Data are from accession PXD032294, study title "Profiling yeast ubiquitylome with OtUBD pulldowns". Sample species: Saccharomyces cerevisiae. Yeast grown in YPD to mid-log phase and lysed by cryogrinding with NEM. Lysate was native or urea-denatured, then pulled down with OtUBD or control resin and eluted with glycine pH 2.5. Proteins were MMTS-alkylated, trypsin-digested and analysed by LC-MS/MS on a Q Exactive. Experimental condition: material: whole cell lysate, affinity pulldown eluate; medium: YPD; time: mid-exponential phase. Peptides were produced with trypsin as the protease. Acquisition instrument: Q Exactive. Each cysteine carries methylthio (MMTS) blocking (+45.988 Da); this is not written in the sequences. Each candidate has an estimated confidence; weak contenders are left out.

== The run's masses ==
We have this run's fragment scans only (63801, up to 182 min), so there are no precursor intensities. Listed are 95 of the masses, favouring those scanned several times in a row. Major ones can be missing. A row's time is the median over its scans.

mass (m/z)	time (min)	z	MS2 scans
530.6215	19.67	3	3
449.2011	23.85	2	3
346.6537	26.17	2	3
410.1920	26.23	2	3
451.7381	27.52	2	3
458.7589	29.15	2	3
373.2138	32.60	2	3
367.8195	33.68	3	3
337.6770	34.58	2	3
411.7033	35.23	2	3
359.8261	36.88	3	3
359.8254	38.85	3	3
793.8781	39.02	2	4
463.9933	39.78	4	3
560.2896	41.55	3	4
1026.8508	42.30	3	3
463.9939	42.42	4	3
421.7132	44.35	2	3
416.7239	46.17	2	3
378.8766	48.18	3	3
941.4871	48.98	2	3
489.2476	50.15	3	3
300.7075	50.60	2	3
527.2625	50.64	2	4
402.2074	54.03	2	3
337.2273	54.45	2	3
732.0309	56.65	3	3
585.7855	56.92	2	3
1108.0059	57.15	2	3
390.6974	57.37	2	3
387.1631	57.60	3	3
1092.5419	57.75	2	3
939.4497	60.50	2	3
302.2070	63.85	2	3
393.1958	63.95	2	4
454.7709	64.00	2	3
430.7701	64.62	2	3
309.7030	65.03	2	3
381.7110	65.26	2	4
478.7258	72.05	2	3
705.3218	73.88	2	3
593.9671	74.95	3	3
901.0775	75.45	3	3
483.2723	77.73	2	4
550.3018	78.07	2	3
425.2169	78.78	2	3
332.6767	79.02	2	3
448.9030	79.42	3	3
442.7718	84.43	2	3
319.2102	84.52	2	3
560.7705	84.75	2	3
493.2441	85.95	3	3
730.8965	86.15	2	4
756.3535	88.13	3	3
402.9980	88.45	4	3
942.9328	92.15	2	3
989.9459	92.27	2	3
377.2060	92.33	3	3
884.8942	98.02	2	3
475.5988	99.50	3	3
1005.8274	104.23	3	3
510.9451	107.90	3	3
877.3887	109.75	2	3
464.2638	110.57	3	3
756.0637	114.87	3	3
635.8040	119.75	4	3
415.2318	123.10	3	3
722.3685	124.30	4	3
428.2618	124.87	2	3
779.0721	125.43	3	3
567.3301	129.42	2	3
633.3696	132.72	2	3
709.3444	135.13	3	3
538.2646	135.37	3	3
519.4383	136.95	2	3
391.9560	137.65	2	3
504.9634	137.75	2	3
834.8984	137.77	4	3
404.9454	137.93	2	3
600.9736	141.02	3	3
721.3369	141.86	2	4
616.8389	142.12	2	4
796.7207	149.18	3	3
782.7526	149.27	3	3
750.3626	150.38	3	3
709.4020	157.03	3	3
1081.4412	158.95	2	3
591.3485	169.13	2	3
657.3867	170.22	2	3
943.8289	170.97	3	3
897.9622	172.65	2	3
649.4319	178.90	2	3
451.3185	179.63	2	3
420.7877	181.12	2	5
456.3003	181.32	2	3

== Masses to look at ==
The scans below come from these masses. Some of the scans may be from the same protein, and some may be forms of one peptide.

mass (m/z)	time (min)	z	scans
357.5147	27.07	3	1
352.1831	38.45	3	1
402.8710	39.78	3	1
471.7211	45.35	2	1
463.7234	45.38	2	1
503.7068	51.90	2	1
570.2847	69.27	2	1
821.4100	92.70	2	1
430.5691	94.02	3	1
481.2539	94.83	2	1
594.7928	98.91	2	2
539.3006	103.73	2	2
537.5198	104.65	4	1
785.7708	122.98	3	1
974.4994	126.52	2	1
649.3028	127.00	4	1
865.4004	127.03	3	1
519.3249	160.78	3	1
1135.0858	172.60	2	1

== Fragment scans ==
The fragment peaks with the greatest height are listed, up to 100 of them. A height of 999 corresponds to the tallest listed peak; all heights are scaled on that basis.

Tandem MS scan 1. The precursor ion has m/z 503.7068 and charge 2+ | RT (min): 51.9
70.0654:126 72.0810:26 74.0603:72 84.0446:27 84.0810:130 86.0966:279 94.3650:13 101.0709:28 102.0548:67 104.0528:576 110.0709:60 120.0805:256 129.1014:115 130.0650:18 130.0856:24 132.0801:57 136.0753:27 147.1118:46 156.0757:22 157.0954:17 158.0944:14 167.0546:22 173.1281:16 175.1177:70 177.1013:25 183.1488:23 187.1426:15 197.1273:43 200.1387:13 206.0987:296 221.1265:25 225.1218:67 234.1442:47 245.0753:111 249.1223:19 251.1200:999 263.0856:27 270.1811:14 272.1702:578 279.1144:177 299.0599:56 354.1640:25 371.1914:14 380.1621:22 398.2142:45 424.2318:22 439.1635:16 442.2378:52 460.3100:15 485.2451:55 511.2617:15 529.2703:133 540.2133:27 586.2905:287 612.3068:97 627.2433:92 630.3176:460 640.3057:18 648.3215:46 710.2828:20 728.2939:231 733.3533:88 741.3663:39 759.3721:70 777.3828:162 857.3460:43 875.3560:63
Peaks accounted for: a2 (251.1200) | y2 (272.1702) | imm(M) (104.0528) | y6-H3PO4 (630.3176) | imm(F) (120.0805) | y6 (728.2939) | b2 (279.1144) | y7-H3PO4 (777.3828) | y5-H3PO4 (529.2703) | imm(P) (70.0654) | y5 (627.2433) | imm(T) (74.0603) | y1 (175.1177) | y7 (875.3560) | y4-H3PO4 (442.2378) | y7-H2O (857.3460) | y4 (540.2133) | internal FT-CO (221.1265) | b3 (380.1621) | y6-H2O (710.2828) | internal FT (249.1223) | y3 (439.1635) | y1-NH3 (158.0944)
Shortlist:
* MFTSTS(+79.97)PR, high
Source protein: Dicarboxylic amino acid permease (DIP5, P53388)

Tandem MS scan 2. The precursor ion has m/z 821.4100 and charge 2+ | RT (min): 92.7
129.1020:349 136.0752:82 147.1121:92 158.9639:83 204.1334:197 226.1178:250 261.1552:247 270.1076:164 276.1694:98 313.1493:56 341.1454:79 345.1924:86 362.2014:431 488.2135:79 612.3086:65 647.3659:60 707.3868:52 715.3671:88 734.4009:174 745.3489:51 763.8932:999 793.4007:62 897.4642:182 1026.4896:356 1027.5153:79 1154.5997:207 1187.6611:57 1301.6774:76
Peaks accounted for: y15^2 (763.8932) | y4 (362.2014) | y1-H2O (129.1020) | internal PGA (226.1178) | y3 (261.1552) | y11 (1154.5997) | y2 (204.1334) | y9 (897.4642) | y8 (734.4009) | b3 (270.1076) | internal FK (276.1694) | y1 (147.1121) | y14^2 (715.3671) | imm(Y) (136.0752) | b4 (341.1454) | b5 (488.2135) | y12 (1301.6774) | y7 (647.3659) | a4 (313.1493) | b7 (745.3489)
Shortlist:
* DPGAFKEYSTAITGGK, high
Source protein: Dicarboxylic amino acid permease (DIP5, P53388)

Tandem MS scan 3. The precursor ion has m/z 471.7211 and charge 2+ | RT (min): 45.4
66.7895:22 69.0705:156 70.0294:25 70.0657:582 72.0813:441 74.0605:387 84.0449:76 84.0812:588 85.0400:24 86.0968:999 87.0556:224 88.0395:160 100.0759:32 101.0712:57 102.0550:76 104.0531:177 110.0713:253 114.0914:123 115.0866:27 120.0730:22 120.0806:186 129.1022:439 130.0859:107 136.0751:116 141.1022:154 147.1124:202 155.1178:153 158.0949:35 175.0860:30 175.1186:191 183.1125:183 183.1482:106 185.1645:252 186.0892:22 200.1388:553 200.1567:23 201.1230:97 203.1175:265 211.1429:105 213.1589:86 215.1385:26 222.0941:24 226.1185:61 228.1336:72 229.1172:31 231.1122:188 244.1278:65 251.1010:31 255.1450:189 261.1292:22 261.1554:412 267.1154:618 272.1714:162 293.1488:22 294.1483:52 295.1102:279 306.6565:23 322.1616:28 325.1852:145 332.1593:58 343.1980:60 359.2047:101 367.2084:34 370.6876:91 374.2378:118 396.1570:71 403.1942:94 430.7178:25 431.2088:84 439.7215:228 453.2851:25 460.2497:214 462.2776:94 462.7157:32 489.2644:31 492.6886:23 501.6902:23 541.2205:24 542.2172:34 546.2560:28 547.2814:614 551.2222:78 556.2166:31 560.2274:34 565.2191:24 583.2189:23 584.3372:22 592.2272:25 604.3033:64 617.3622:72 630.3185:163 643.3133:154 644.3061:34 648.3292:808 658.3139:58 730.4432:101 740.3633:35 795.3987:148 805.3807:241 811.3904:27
Peaks accounted for: y6 (648.3292) | a2 (267.1154) | y5 (547.2814) | imm(P) (70.0657) | imm(T) (74.0605) | b2 (295.1102) | precursor-CH4SO^2 (439.7215) | y4 (460.2497) | y1 (175.1186) | y2-NH3 (255.1450) | b2-CH4SO (231.1122) | imm(F) (120.0806) | imm(M) (104.0531) | y6-H2O (630.3185) | y2 (272.1714) | y7 (795.3987) | y3 (359.2047) | b3 (396.1570) | b3-CH4SO (332.1593) | precursor-H2O^2 (462.7157)
Shortlist:
* M(+15.99)FTSTSPR, high
Source protein: Dicarboxylic amino acid permease (DIP5, P53388)

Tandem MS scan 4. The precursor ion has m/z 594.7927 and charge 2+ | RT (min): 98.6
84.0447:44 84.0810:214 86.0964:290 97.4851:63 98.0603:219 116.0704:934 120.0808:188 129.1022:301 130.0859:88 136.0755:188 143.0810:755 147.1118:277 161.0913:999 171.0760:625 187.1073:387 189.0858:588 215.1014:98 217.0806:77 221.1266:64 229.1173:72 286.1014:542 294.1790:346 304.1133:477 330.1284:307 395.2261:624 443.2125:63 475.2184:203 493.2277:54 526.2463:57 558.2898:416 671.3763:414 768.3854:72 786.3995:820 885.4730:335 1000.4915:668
Peaks accounted for: a2 (161.0913) | y6 (786.3995) | y8 (1000.4915) | b2-H2O (171.0760) | y3 (395.2261) | b2 (189.0858) | b3-H2O (286.1014) | b3 (304.1133) | y4 (558.2898) | y5 (671.3763) | internal DV-CO (187.1073) | y2 (294.1790) | y7 (885.4730) | internal DVD (330.1284) | y1-H2O (129.1022) | imm(L/I) (86.0964) | y1 (147.1118) | imm(K-NH3) (84.0810) | imm(F) (120.0808) | imm(Y) (136.0755) | internal DV (215.1014) | y1-NH3 (130.0859) | internal TD (217.0806) | y6-H2O (768.3854) | internal DL (229.1173) | internal DVDL (443.2125) | internal DLYT (493.2277)
Shortlist:
* STDVDLYTFK, high
Source protein: Dicarboxylic amino acid permease (DIP5, P53388)

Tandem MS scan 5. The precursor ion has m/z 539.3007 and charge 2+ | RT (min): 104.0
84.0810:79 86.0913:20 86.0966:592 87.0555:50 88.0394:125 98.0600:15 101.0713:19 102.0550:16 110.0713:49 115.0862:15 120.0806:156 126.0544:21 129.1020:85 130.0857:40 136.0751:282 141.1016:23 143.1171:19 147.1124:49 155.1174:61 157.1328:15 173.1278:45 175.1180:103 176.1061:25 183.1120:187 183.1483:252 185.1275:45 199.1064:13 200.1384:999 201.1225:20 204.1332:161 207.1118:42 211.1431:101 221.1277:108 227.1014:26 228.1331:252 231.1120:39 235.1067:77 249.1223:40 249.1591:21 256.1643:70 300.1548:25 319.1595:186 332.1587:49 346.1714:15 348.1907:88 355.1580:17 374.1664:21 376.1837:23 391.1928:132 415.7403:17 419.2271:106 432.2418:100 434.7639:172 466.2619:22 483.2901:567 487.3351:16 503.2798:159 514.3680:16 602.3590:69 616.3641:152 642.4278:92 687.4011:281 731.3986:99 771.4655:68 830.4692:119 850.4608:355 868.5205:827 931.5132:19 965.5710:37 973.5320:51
Peaks accounted for: a2 (200.1384) | imm(L/I) (86.0966) | y8 (850.4608) | imm(Y) (136.0751) | y7 (687.4011) | b2 (228.1331) | y3 (319.1595) | y2 (204.1332) | y5 (503.2798) | y6 (616.3641) | b3 (391.1928) | imm(D) (88.0394) | internal YALA (419.2271) | y4 (432.2418) | internal LYA (348.1907) | y1-H2O (129.1020) | imm(K-NH3) (84.0810) | internal YA (235.1067) | internal ALA (256.1643) | a1 (87.0555) | y1 (147.1124) | internal AL (185.1275) | internal YA-CO (207.1118) | y1-NH3 (130.0857) | internal AID (300.1548) | b3-NH3 (374.1664) | internal AL-CO (157.1328)
Shortlist:
* NLYALAIDGK, high
Source protein: Dicarboxylic amino acid permease (DIP5, P53388)
Looks chimeric with: LPPEQILLR (2+), giving y1 (175.1180) | b2 (211.1431) | y4 (514.3680) | y5 (642.4278) | y6 (771.4655) | y7 (868.5205) | y8 (965.5710)

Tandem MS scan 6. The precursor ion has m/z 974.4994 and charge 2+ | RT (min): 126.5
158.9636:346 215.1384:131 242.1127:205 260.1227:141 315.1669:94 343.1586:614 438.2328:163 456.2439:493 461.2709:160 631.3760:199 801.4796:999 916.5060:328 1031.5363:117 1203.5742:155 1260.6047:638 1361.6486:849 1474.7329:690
Peaks accounted for: y8 (801.4796) | y14 (1361.6486) | y15 (1474.7329) | y13 (1260.6047) | b4-H2O (343.1586) | b5-H2O (456.2439) | y9 (916.5060) | b3-H2O (242.1127) | y6 (631.3760) | y4 (461.2709) | y12 (1203.5742) | b3 (260.1227) | internal TI (215.1384) | y10 (1031.5363) | internal LSN (315.1669)
Shortlist:
* TSATILTGGDDN(+0.98)GLGLSNLK, high
Source protein: tRNA (34-2'-O)-methyltransferase regulator RTT10 (RTT10, Q08924)

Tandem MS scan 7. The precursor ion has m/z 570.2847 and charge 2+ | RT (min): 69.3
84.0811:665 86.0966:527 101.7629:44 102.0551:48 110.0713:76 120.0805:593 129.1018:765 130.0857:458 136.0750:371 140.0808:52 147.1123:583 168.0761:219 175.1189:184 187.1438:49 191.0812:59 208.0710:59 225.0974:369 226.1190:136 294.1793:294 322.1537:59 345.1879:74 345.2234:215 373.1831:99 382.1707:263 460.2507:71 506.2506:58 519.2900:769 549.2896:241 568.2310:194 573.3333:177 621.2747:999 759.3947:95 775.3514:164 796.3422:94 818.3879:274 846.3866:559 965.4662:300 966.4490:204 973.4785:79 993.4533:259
Peaks accounted for: b4 (621.2747) | y5 (519.2900) | y1-H2O (129.1018) | imm(K-NH3) (84.0811) | imm(F) (120.0805) | y1 (147.1123) | b7 (846.3866) | y1-NH3 (130.0857) | imm(Y) (136.0750) | y2 (294.1793) | a7 (818.3879) | b8 (993.4533) | b6 (775.3514) | internal PGA (226.1190) | internal PGAF (373.1831) | a2 (322.1537) | b3 (506.2506)
Shortlist:
* YWRDPGAFK, high
Source protein: Dicarboxylic amino acid permease (DIP5, P53388)

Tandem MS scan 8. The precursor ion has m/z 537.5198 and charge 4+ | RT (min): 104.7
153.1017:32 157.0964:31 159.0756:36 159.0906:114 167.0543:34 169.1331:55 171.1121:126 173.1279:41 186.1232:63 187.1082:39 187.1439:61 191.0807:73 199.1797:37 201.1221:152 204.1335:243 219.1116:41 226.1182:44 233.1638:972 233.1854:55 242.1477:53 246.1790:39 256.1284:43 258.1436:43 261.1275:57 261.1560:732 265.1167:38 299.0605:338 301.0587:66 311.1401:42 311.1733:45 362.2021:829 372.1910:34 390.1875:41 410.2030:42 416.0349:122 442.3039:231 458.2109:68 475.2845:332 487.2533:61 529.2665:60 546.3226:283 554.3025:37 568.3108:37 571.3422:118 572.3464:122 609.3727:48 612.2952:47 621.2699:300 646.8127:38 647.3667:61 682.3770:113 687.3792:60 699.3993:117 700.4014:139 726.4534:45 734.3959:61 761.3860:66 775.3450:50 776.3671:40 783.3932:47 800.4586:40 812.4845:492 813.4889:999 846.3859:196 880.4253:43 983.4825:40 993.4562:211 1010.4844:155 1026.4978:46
Relative to scan 2, this peptide measures about 505.24 Da heavier. The peaks in common include that scan's y2, y3, y4, y7 and y8. Moved by the same mass: that scan's b3 to 775.3450 (b6 here), b4 to 846.3859 (b7 here), b5 to 993.4562 (b8 here).
Peaks accounted for: y4 (362.2021) | y3 (261.1560) | y5 (475.2845) | b4 (621.2699) | y6 (546.3226) | y2 (204.1335) | b8 (993.4562) | b7 (846.3859) | imm(W) (159.0906) | internal WRD (458.2109) | y2-H2O (186.1232) | y8 (734.3959) | y7 (647.3667) | b6 (775.3450) | y10 (1026.4978) | internal PGA (226.1182) | y9-NH3 (880.4253) | b4^2 (311.1401) | y18-H2O^2 (983.4825) | y2-NH3 (187.1082)
Shortlist:
* YWRDPGAFKEYSTAITGGK, high
Source protein: Dicarboxylic amino acid permease (DIP5, P53388)

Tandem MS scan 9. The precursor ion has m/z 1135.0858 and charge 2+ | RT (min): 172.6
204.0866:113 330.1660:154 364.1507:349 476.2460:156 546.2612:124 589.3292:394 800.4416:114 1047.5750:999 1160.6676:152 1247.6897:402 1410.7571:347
Peaks accounted for: y9 (1047.5750) | y11 (1247.6897) | y5 (589.3292) | internal TDF (364.1507) | y12 (1410.7571) | y4 (476.2460) | b3 (330.1660) | y10 (1160.6676)
Shortlist:
* ITDFFSFYSLPFTILNNTK with an M+1 precursor, fairly high
Source protein: Glycylpeptide N-tetradecanoyltransferase (NMT1, P14743)

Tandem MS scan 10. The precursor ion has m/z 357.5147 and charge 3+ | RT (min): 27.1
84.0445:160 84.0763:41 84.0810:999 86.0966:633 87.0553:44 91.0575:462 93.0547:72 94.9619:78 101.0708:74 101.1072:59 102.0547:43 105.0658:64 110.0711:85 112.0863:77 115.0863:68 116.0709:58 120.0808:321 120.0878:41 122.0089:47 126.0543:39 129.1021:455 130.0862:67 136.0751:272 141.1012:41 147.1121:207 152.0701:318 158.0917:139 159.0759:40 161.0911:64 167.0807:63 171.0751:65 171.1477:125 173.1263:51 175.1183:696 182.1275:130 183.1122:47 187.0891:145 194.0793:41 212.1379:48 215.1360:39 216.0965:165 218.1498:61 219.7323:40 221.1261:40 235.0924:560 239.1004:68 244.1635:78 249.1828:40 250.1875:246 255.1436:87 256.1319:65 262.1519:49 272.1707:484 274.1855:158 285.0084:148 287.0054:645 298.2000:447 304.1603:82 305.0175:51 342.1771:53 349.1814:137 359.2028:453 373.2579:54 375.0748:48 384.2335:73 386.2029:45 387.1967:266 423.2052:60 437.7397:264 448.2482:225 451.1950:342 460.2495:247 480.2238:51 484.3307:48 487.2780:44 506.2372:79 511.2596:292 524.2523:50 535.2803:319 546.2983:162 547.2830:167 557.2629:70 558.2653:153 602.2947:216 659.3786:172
Relative to scan 3, the neutral mass is about 128.09 Da heavier. The peaks in common include scan 3's y1, y2, y3, y4 and y5. Shifted by that mass: scan 3's b2 to 423.2052 (b3 here), b3 to 524.2523 (b4 here).
Peaks accounted for: imm(K-NH3) (84.0810) | y1 (175.1183) | y2 (272.1707) | y3 (359.2028) | imm(F) (120.0808) | y4 (460.2495) | y5 (547.2830) | y1-NH3 (158.0917) | y2-NH3 (255.1436) | b4-H2O (506.2372) | imm(R-NH3) (112.0863) | b3 (423.2052) | a1 (101.1072) | y3-NH3 (342.1771) | b4 (524.2523) | b2-CH4SO (212.1379)
Shortlist:
* KM(+15.99)FTSTSPR, high
Source protein: Dicarboxylic amino acid permease (DIP5, P53388)

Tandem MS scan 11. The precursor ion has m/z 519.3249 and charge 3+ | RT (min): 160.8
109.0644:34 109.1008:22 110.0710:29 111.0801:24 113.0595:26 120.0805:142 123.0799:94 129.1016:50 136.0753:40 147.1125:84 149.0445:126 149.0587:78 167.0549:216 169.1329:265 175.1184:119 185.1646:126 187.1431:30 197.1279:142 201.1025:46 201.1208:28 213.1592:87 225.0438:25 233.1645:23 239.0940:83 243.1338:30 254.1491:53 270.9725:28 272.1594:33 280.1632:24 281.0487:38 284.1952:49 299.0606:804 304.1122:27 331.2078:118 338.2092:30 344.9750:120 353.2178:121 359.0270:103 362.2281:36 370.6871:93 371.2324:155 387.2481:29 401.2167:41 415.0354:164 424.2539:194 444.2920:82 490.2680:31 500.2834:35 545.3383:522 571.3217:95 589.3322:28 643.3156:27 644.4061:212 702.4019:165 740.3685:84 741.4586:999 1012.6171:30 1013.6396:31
Peaks accounted for: y7 (741.4586) | y5 (545.3383) | internal PV-CO (169.1329) | y6 (644.4061) | y7^2 (371.2324) | internal PV (197.1279) | imm(F) (120.0805) | a2 (185.1646) | y1 (175.1184) | y3 (331.2078) | b2 (213.1592) | y4 (444.2920) | internal ISA-H2O (254.1491) | b3 (284.1952) | y7-H2O^2 (362.2281) | internal ISA (272.1594) | y10 (1012.6171) | internal IS (201.1208)
Shortlist:
* LVAFISAIPVTLGVR, high
Source protein: Glycylpeptide N-tetradecanoyltransferase (NMT1, P14743)

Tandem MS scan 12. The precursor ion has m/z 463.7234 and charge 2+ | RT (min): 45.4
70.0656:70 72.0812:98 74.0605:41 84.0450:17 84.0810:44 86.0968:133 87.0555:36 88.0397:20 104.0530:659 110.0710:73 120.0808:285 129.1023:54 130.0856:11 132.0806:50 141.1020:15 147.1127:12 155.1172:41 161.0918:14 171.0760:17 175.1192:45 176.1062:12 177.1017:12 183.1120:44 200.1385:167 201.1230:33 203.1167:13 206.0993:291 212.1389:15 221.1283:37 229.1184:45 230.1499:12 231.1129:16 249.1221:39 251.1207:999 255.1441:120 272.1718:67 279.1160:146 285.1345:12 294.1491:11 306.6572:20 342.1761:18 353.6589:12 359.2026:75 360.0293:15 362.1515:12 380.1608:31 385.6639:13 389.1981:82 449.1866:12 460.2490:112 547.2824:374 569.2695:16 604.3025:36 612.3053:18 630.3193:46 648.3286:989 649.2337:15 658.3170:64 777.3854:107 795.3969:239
Relative to scan 3, this peptide measures about 16.00 Da lighter. Recurring here: scan 3's y1, y2, y3, y4, y5, y6 and y7. Moved by the same mass: scan 3's b2 to 279.1160, b3 to 380.1608.
Peaks accounted for: a2 (251.1207) | y6 (648.3286) | imm(M) (104.0530) | y5 (547.2824) | imm(F) (120.0808) | y7 (795.3969) | b2 (279.1160) | y2-NH3 (255.1441) | y4 (460.2490) | y7-H2O (777.3854) | y7-H2O^2 (389.1981) | y3 (359.2026) | imm(P) (70.0656) | y2 (272.1718) | y6-H2O (630.3193) | y1 (175.1192) | imm(T) (74.0605) | internal FT (249.1221) | internal FT-CO (221.1283) | b3 (380.1608) | y3-NH3 (342.1761) | internal FT-H2O (231.1129) | b4-H2O (449.1866) | b3-H2O (362.1515)
Shortlist:
* MFTSTSPR, high
Source protein: Dicarboxylic amino acid permease (DIP5, P53388)

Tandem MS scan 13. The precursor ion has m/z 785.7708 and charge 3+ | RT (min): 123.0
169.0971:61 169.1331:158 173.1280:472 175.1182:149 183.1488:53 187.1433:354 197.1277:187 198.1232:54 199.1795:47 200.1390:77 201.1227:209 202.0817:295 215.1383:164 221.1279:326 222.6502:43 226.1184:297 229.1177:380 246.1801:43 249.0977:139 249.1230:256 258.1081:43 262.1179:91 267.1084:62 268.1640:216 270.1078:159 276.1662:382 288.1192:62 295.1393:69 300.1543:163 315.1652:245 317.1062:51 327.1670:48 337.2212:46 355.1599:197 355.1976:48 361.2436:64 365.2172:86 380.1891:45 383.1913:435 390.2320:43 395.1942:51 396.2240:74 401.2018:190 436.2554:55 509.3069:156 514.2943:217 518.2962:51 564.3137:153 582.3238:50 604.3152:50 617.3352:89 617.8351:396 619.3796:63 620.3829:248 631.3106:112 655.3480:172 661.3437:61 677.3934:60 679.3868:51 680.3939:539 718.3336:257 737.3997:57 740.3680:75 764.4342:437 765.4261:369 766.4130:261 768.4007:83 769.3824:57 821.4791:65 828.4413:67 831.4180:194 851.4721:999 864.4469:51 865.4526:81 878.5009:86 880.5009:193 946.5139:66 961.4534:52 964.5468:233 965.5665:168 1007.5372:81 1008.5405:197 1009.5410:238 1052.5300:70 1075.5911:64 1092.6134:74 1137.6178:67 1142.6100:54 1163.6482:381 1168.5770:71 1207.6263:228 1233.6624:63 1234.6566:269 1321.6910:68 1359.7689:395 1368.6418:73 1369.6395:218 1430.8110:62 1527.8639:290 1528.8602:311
Peaks accounted for: y8 (851.4721) | y13^2 (680.3939) | y15^2 (764.4342) | b4-H2O (383.1913) | y13 (1359.7689) | y11 (1163.6482) | b2 (229.1177) | y15+i (1528.8602) | y15 (1527.8639) | internal ISN (315.1652) | y9 (964.5468) | b5 (514.2943) | internal APV (268.1640) | a2 (201.1227) | b4 (401.2018) | y6 (655.3480) | b3 (300.1543) | internal DAT-H2O (270.1078) | internal PVAQL (509.3069) | internal PAPVAQ (564.3137) | internal PAPV (365.2172) | internal NLPA (396.2240) | y10 (1092.6134) | b8 (828.4413) | b11-H2O (1075.5911) | y14 (1430.8110) | internal DAT (288.1192) | y7-NH3 (737.3997) | internal PAPVA (436.2554) | y5 (518.2962) | y11^2 (582.3238) | y4 (390.2320) | y2 (246.1801)
Shortlist:
* LDATISNLPAPVAQLPVHQSGVK, high
Source protein: tRNA (34-2'-O)-methyltransferase regulator RTT10 (RTT10, Q08924)

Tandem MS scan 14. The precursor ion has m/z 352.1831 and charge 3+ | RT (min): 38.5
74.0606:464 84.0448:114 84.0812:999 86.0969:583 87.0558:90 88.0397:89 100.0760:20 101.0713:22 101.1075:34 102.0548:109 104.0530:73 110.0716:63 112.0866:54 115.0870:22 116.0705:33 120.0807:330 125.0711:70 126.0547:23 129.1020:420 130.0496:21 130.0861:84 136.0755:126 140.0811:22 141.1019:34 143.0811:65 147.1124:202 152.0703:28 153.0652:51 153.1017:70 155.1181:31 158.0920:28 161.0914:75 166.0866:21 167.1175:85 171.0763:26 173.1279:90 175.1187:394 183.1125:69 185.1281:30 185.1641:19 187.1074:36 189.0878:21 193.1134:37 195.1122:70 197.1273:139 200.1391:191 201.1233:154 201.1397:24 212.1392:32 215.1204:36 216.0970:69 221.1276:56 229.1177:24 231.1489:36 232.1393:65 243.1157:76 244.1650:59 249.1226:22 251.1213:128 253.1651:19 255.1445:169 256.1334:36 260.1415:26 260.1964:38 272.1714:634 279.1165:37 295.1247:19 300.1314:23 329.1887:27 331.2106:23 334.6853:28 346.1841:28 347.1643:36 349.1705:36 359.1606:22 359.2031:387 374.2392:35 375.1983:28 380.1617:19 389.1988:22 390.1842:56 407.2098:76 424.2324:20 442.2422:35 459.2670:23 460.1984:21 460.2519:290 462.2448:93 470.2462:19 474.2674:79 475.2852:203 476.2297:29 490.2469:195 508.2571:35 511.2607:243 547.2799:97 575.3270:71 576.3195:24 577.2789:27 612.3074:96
Relative to scan 10, this peptide measures about 15.99 Da lighter. Shared peaks include scan 10's y1, y2, y3, y4 and y5. Moved by the same mass: that scan's b3 to 407.2098, b4 to 508.2571.
Peaks accounted for: imm(K-NH3) (84.0812) | y2 (272.1714) | imm(T) (74.0606) | y1 (175.1187) | y3 (359.2031) | imm(F) (120.0807) | y4 (460.2519) | b4-H2O (490.2469) | y2-NH3 (255.1445) | y5 (547.2799) | b3 (407.2098) | b2-NH3 (243.1157) | imm(M) (104.0530) | b3-NH3 (390.1842) | imm(R-NH3) (112.0866) | y4-H2O (442.2422) | b4 (508.2571) | a1 (101.1075) | y1-NH3 (158.0920) | b5-H2O (577.2789) | b2 (260.1415) | b3-H2O (389.1988) | internal MFT (380.1617)
Shortlist:
* KMFTSTSPR, high
Source protein: Dicarboxylic amino acid permease (DIP5, P53388)

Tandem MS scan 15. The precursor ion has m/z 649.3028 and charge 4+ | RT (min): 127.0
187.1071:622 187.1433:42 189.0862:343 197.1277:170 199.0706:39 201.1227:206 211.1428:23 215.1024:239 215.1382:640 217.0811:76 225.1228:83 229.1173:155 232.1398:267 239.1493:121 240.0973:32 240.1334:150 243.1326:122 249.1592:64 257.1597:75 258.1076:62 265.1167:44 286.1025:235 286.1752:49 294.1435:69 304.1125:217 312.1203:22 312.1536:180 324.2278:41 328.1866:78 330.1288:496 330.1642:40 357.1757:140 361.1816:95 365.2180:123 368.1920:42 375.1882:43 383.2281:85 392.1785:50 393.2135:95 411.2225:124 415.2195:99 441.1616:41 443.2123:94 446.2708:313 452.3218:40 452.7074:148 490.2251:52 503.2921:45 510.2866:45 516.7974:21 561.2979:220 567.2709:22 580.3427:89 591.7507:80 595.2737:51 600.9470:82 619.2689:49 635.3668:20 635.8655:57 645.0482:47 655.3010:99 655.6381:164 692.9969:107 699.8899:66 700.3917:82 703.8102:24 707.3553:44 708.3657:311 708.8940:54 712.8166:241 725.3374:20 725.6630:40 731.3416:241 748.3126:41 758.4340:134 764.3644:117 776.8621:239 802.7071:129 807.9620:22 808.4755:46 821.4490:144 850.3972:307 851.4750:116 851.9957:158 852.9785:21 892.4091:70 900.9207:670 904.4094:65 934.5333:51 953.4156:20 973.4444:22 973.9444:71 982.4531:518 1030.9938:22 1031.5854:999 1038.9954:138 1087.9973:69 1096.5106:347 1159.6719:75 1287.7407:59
Peaks accounted for: y14^2 (900.9207) | y15^2 (982.4531) | internal DVD (330.1288) | y17^2 (1096.5106) | b2 (189.0862) | y13^2 (850.3972) | y2 (232.1398) | y11^2 (712.8166) | y17^3 (731.3416) | y12^2 (776.8621) | b3-H2O (286.1025) | b3 (304.1125) | y15^3+i (655.6381) | y7^2 (452.7074) | y16^2 (1038.9954) | y19^3 (802.7071) | y18^3 (764.3644) | y16^3 (692.9969) | y15^3 (655.3010) | y3 (361.1816) | internal DVDL (443.2123) | y14^3 (600.9470) | y9^2 (591.7507) | internal VDL (328.1866) | y15-NH3^2 (973.9444) | y14-NH3^2 (892.4091) | y17-NH3^2 (1087.9973) | y7 (904.4094) | y4 (490.2251) | internal DLY (392.1785) | y5 (619.2689) | precursor-NH3^4 (645.0482) | y6 (748.3126) | y11-H2O^2 (703.8102) | y15-H2O^2 (973.4444) | y13^3 (567.2709)
Shortlist:
* STDVDLYTFKEIYDREEEEGR, high
Source protein: Dicarboxylic amino acid permease (DIP5, P53388)

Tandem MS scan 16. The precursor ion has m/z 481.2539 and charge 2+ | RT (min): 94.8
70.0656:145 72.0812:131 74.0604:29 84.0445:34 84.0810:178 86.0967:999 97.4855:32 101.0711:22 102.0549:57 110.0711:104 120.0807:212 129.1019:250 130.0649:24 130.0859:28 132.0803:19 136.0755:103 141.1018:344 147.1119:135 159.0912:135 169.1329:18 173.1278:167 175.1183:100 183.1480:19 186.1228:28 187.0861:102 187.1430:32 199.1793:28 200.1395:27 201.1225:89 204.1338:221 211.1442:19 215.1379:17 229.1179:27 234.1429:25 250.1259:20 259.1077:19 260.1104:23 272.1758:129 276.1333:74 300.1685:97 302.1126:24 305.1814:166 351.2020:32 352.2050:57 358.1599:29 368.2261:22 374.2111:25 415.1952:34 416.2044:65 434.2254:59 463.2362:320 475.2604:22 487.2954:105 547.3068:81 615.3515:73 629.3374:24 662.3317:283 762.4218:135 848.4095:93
Peaks accounted for: imm(L/I) (86.0967) | y6 (662.3317) | y1-H2O (129.1019) | y2 (204.1338) | imm(K-NH3) (84.0810) | y3 (305.1814) | y1 (147.1119) | imm(W) (159.0912) | a2 (272.1758) | b2 (300.1685) | y7 (848.4095) | internal DL-CO (201.1225) | y5 (547.3068) | y4 (434.2254) | imm(E) (102.0549) | b3 (415.1952) | imm(E-H2O) (84.0445) | internal DLE (358.1599) | imm(T) (74.0604) | y1-NH3 (130.0859) | y2-H2O (186.1228) | internal DL (229.1179) | internal WD (302.1126)
Shortlist:
* LWDLETGK, high
Source protein: tRNA (34-2'-O)-methyltransferase regulator RTT10 (RTT10, Q08924)

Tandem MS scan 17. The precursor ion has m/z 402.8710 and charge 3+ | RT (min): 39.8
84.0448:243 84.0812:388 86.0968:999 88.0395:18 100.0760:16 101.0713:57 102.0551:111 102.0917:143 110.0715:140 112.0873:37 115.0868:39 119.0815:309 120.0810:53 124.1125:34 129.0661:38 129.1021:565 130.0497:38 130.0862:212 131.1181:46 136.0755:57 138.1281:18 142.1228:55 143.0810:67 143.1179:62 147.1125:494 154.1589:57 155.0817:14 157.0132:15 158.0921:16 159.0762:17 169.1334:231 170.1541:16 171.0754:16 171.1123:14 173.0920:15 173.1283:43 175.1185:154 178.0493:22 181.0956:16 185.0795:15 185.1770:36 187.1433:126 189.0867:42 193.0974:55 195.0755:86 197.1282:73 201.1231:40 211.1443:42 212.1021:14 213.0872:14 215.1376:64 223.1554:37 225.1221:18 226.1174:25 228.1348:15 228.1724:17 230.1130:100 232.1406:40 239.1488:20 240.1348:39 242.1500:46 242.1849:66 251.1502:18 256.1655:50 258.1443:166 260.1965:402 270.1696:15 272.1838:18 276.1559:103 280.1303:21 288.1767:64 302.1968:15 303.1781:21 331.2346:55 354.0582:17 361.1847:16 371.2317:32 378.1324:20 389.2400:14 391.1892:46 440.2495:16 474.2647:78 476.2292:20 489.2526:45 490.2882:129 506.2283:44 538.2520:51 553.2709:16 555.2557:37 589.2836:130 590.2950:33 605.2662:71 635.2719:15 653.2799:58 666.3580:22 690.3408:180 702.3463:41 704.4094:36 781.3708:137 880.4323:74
Peaks accounted for: y1-H2O (129.1021) | y1 (147.1125) | imm(K-NH3) (84.0812) | imm(E-H2O) (84.0448) | y1-NH3 (130.0862) | y2-H2O (258.1443) | y6 (781.3708) | imm(E) (102.0551) | y2 (276.1559) | b2 (230.1130) | y7 (880.4323) | y5 (653.2799) | imm(Q) (101.0713) | imm(F) (120.0810) | y4 (538.2520) | y3 (391.1892) | y8^2 (489.2526) | imm(D) (88.0395) | y9^2 (553.2709) | y5-H2O (635.2719) | b2-H2O (212.1021) | b2-NH3 (213.0872)
Shortlist:
* TQPVKDFDEK, high
Source protein: Glycylpeptide N-tetradecanoyltransferase (NMT1, P14743)

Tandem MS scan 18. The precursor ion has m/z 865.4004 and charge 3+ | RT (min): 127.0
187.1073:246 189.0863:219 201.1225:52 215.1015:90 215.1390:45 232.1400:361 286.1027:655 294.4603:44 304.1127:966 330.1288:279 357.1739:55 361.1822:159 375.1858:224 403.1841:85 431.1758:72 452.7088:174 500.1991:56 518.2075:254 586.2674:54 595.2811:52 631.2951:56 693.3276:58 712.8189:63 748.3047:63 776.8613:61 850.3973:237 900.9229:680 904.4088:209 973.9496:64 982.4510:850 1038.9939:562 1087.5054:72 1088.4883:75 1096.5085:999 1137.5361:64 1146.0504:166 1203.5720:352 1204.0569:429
The same neutral mass as scan 15, at another charge and at about the same time. Shared peaks include that scan's y7^2, y11^2, y12^2, y13^2, y14^2, y15^2, y16^2 and y17^2.
Peaks accounted for: y17^2 (1096.5085) | b3 (304.1127) | y15^2 (982.4510) | y14^2 (900.9229) | b3-H2O (286.1027) | y16^2 (1038.9939) | y2 (232.1400) | internal DVD (330.1288) | b5 (518.2075) | internal DV-CO (187.1073) | y13^2 (850.3973) | a4 (375.1858) | b2 (189.0863) | y7 (904.4088) | y7^2 (452.7088) | y18^2 (1146.0504) | y3 (361.1822) | internal DV (215.1015) | b4 (403.1841) | internal TDVD (431.1758) | y17-H2O^2 (1087.5054) | y18-NH3^2 (1137.5361) | y15-NH3^2 (973.9496) | y11^2 (712.8189) | y6 (748.3047) | y12^2 (776.8613) | b5-H2O (500.1991) | b6 (631.2951)
Shortlist:
* STDVDLYTFKEIYDREEEEGR, high
Source protein: Dicarboxylic amino acid permease (DIP5, P53388)

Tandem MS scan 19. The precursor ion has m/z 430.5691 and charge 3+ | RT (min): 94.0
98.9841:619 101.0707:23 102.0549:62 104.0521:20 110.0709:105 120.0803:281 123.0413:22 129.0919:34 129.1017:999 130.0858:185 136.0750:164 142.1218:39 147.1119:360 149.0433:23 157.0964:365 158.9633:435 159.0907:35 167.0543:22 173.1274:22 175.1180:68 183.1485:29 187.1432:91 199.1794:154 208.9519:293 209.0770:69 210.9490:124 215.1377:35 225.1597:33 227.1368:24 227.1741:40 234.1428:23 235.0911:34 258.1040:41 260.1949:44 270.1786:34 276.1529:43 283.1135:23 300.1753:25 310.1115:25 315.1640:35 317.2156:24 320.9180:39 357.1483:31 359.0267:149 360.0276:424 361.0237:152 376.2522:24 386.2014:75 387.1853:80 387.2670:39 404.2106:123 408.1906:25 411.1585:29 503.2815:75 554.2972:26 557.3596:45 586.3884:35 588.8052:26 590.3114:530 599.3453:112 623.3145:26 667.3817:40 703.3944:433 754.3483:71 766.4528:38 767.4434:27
Peaks accounted for: y1-H2O (129.1017) | y1 (147.1119) | y1-NH3 (130.0858) | imm(Y) (136.0750) | imm(H) (110.0709) | a2 (187.1432) | b4 (387.1853) | y2 (260.1949) | y5 (667.3817) | y6 (766.4528) | b2 (215.1377) | b6 (623.3145) | y10^2 (588.8052) | y4 (554.2972) | imm(M) (104.0521)
Shortlist:
* ITDGHVLMYIK, high
Source protein: tRNA (34-2'-O)-methyltransferase regulator RTT10 (RTT10, Q08924)

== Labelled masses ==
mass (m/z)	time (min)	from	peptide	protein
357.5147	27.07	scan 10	KM(+15.99)FTSTSPR	DIP5
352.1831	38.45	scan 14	KMFTSTSPR	DIP5
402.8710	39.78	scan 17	TQPVKDFDEK	NMT1
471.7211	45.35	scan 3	M(+15.99)FTSTSPR	DIP5
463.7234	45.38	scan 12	MFTSTSPR	DIP5
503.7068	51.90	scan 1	MFTSTS(+79.97)PR	DIP5
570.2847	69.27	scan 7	YWRDPGAFK	DIP5
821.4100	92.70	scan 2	DPGAFKEYSTAITGGK	DIP5
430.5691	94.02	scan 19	ITDGHVLMYIK	RTT10
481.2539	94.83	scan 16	LWDLETGK	RTT10
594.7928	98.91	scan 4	STDVDLYTFK	DIP5
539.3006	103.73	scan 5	NLYALAIDGK	DIP5
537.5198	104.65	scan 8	YWRDPGAFKEYSTAITGGK	DIP5
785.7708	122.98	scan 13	LDATISNLPAPVAQLPVHQSGVK	RTT10
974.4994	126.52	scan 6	TSATILTGGDDN(+0.98)GLGLSNLK	RTT10
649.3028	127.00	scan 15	STDVDLYTFKEIYDREEEEGR	DIP5
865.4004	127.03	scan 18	STDVDLYTFKEIYDREEEEGR	DIP5
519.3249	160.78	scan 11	LVAFISAIPVTLGVR	NMT1
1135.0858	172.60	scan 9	ITDFFSFYSLPFTILNNTK with an M+1 precursor	NMT1

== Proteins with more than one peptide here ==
- Scans 1, 2, 3, 4, 5, 7, 8, 10, 12, 14, 15 and 18: 8 peptides of Dicarboxylic amino acid permease (DIP5, P53388). These scans cover residues 7-15, 262-280, 403-412 and 559-579 of its 608 residues.
- Scans 6, 13, 16 and 19: 4 peptides of tRNA (34-2'-O)-methyltransferase regulator RTT10 (RTT10, Q08924). These scans cover residues 205-212, 620-630, 864-886 and 897-916 of its 1013 residues.
- Scans 9, 11 and 17: 3 peptides of Glycylpeptide N-tetradecanoyltransferase (NMT1, P14743). These scans cover residues 43-52, 145-159 and 323-341 of its 455 residues.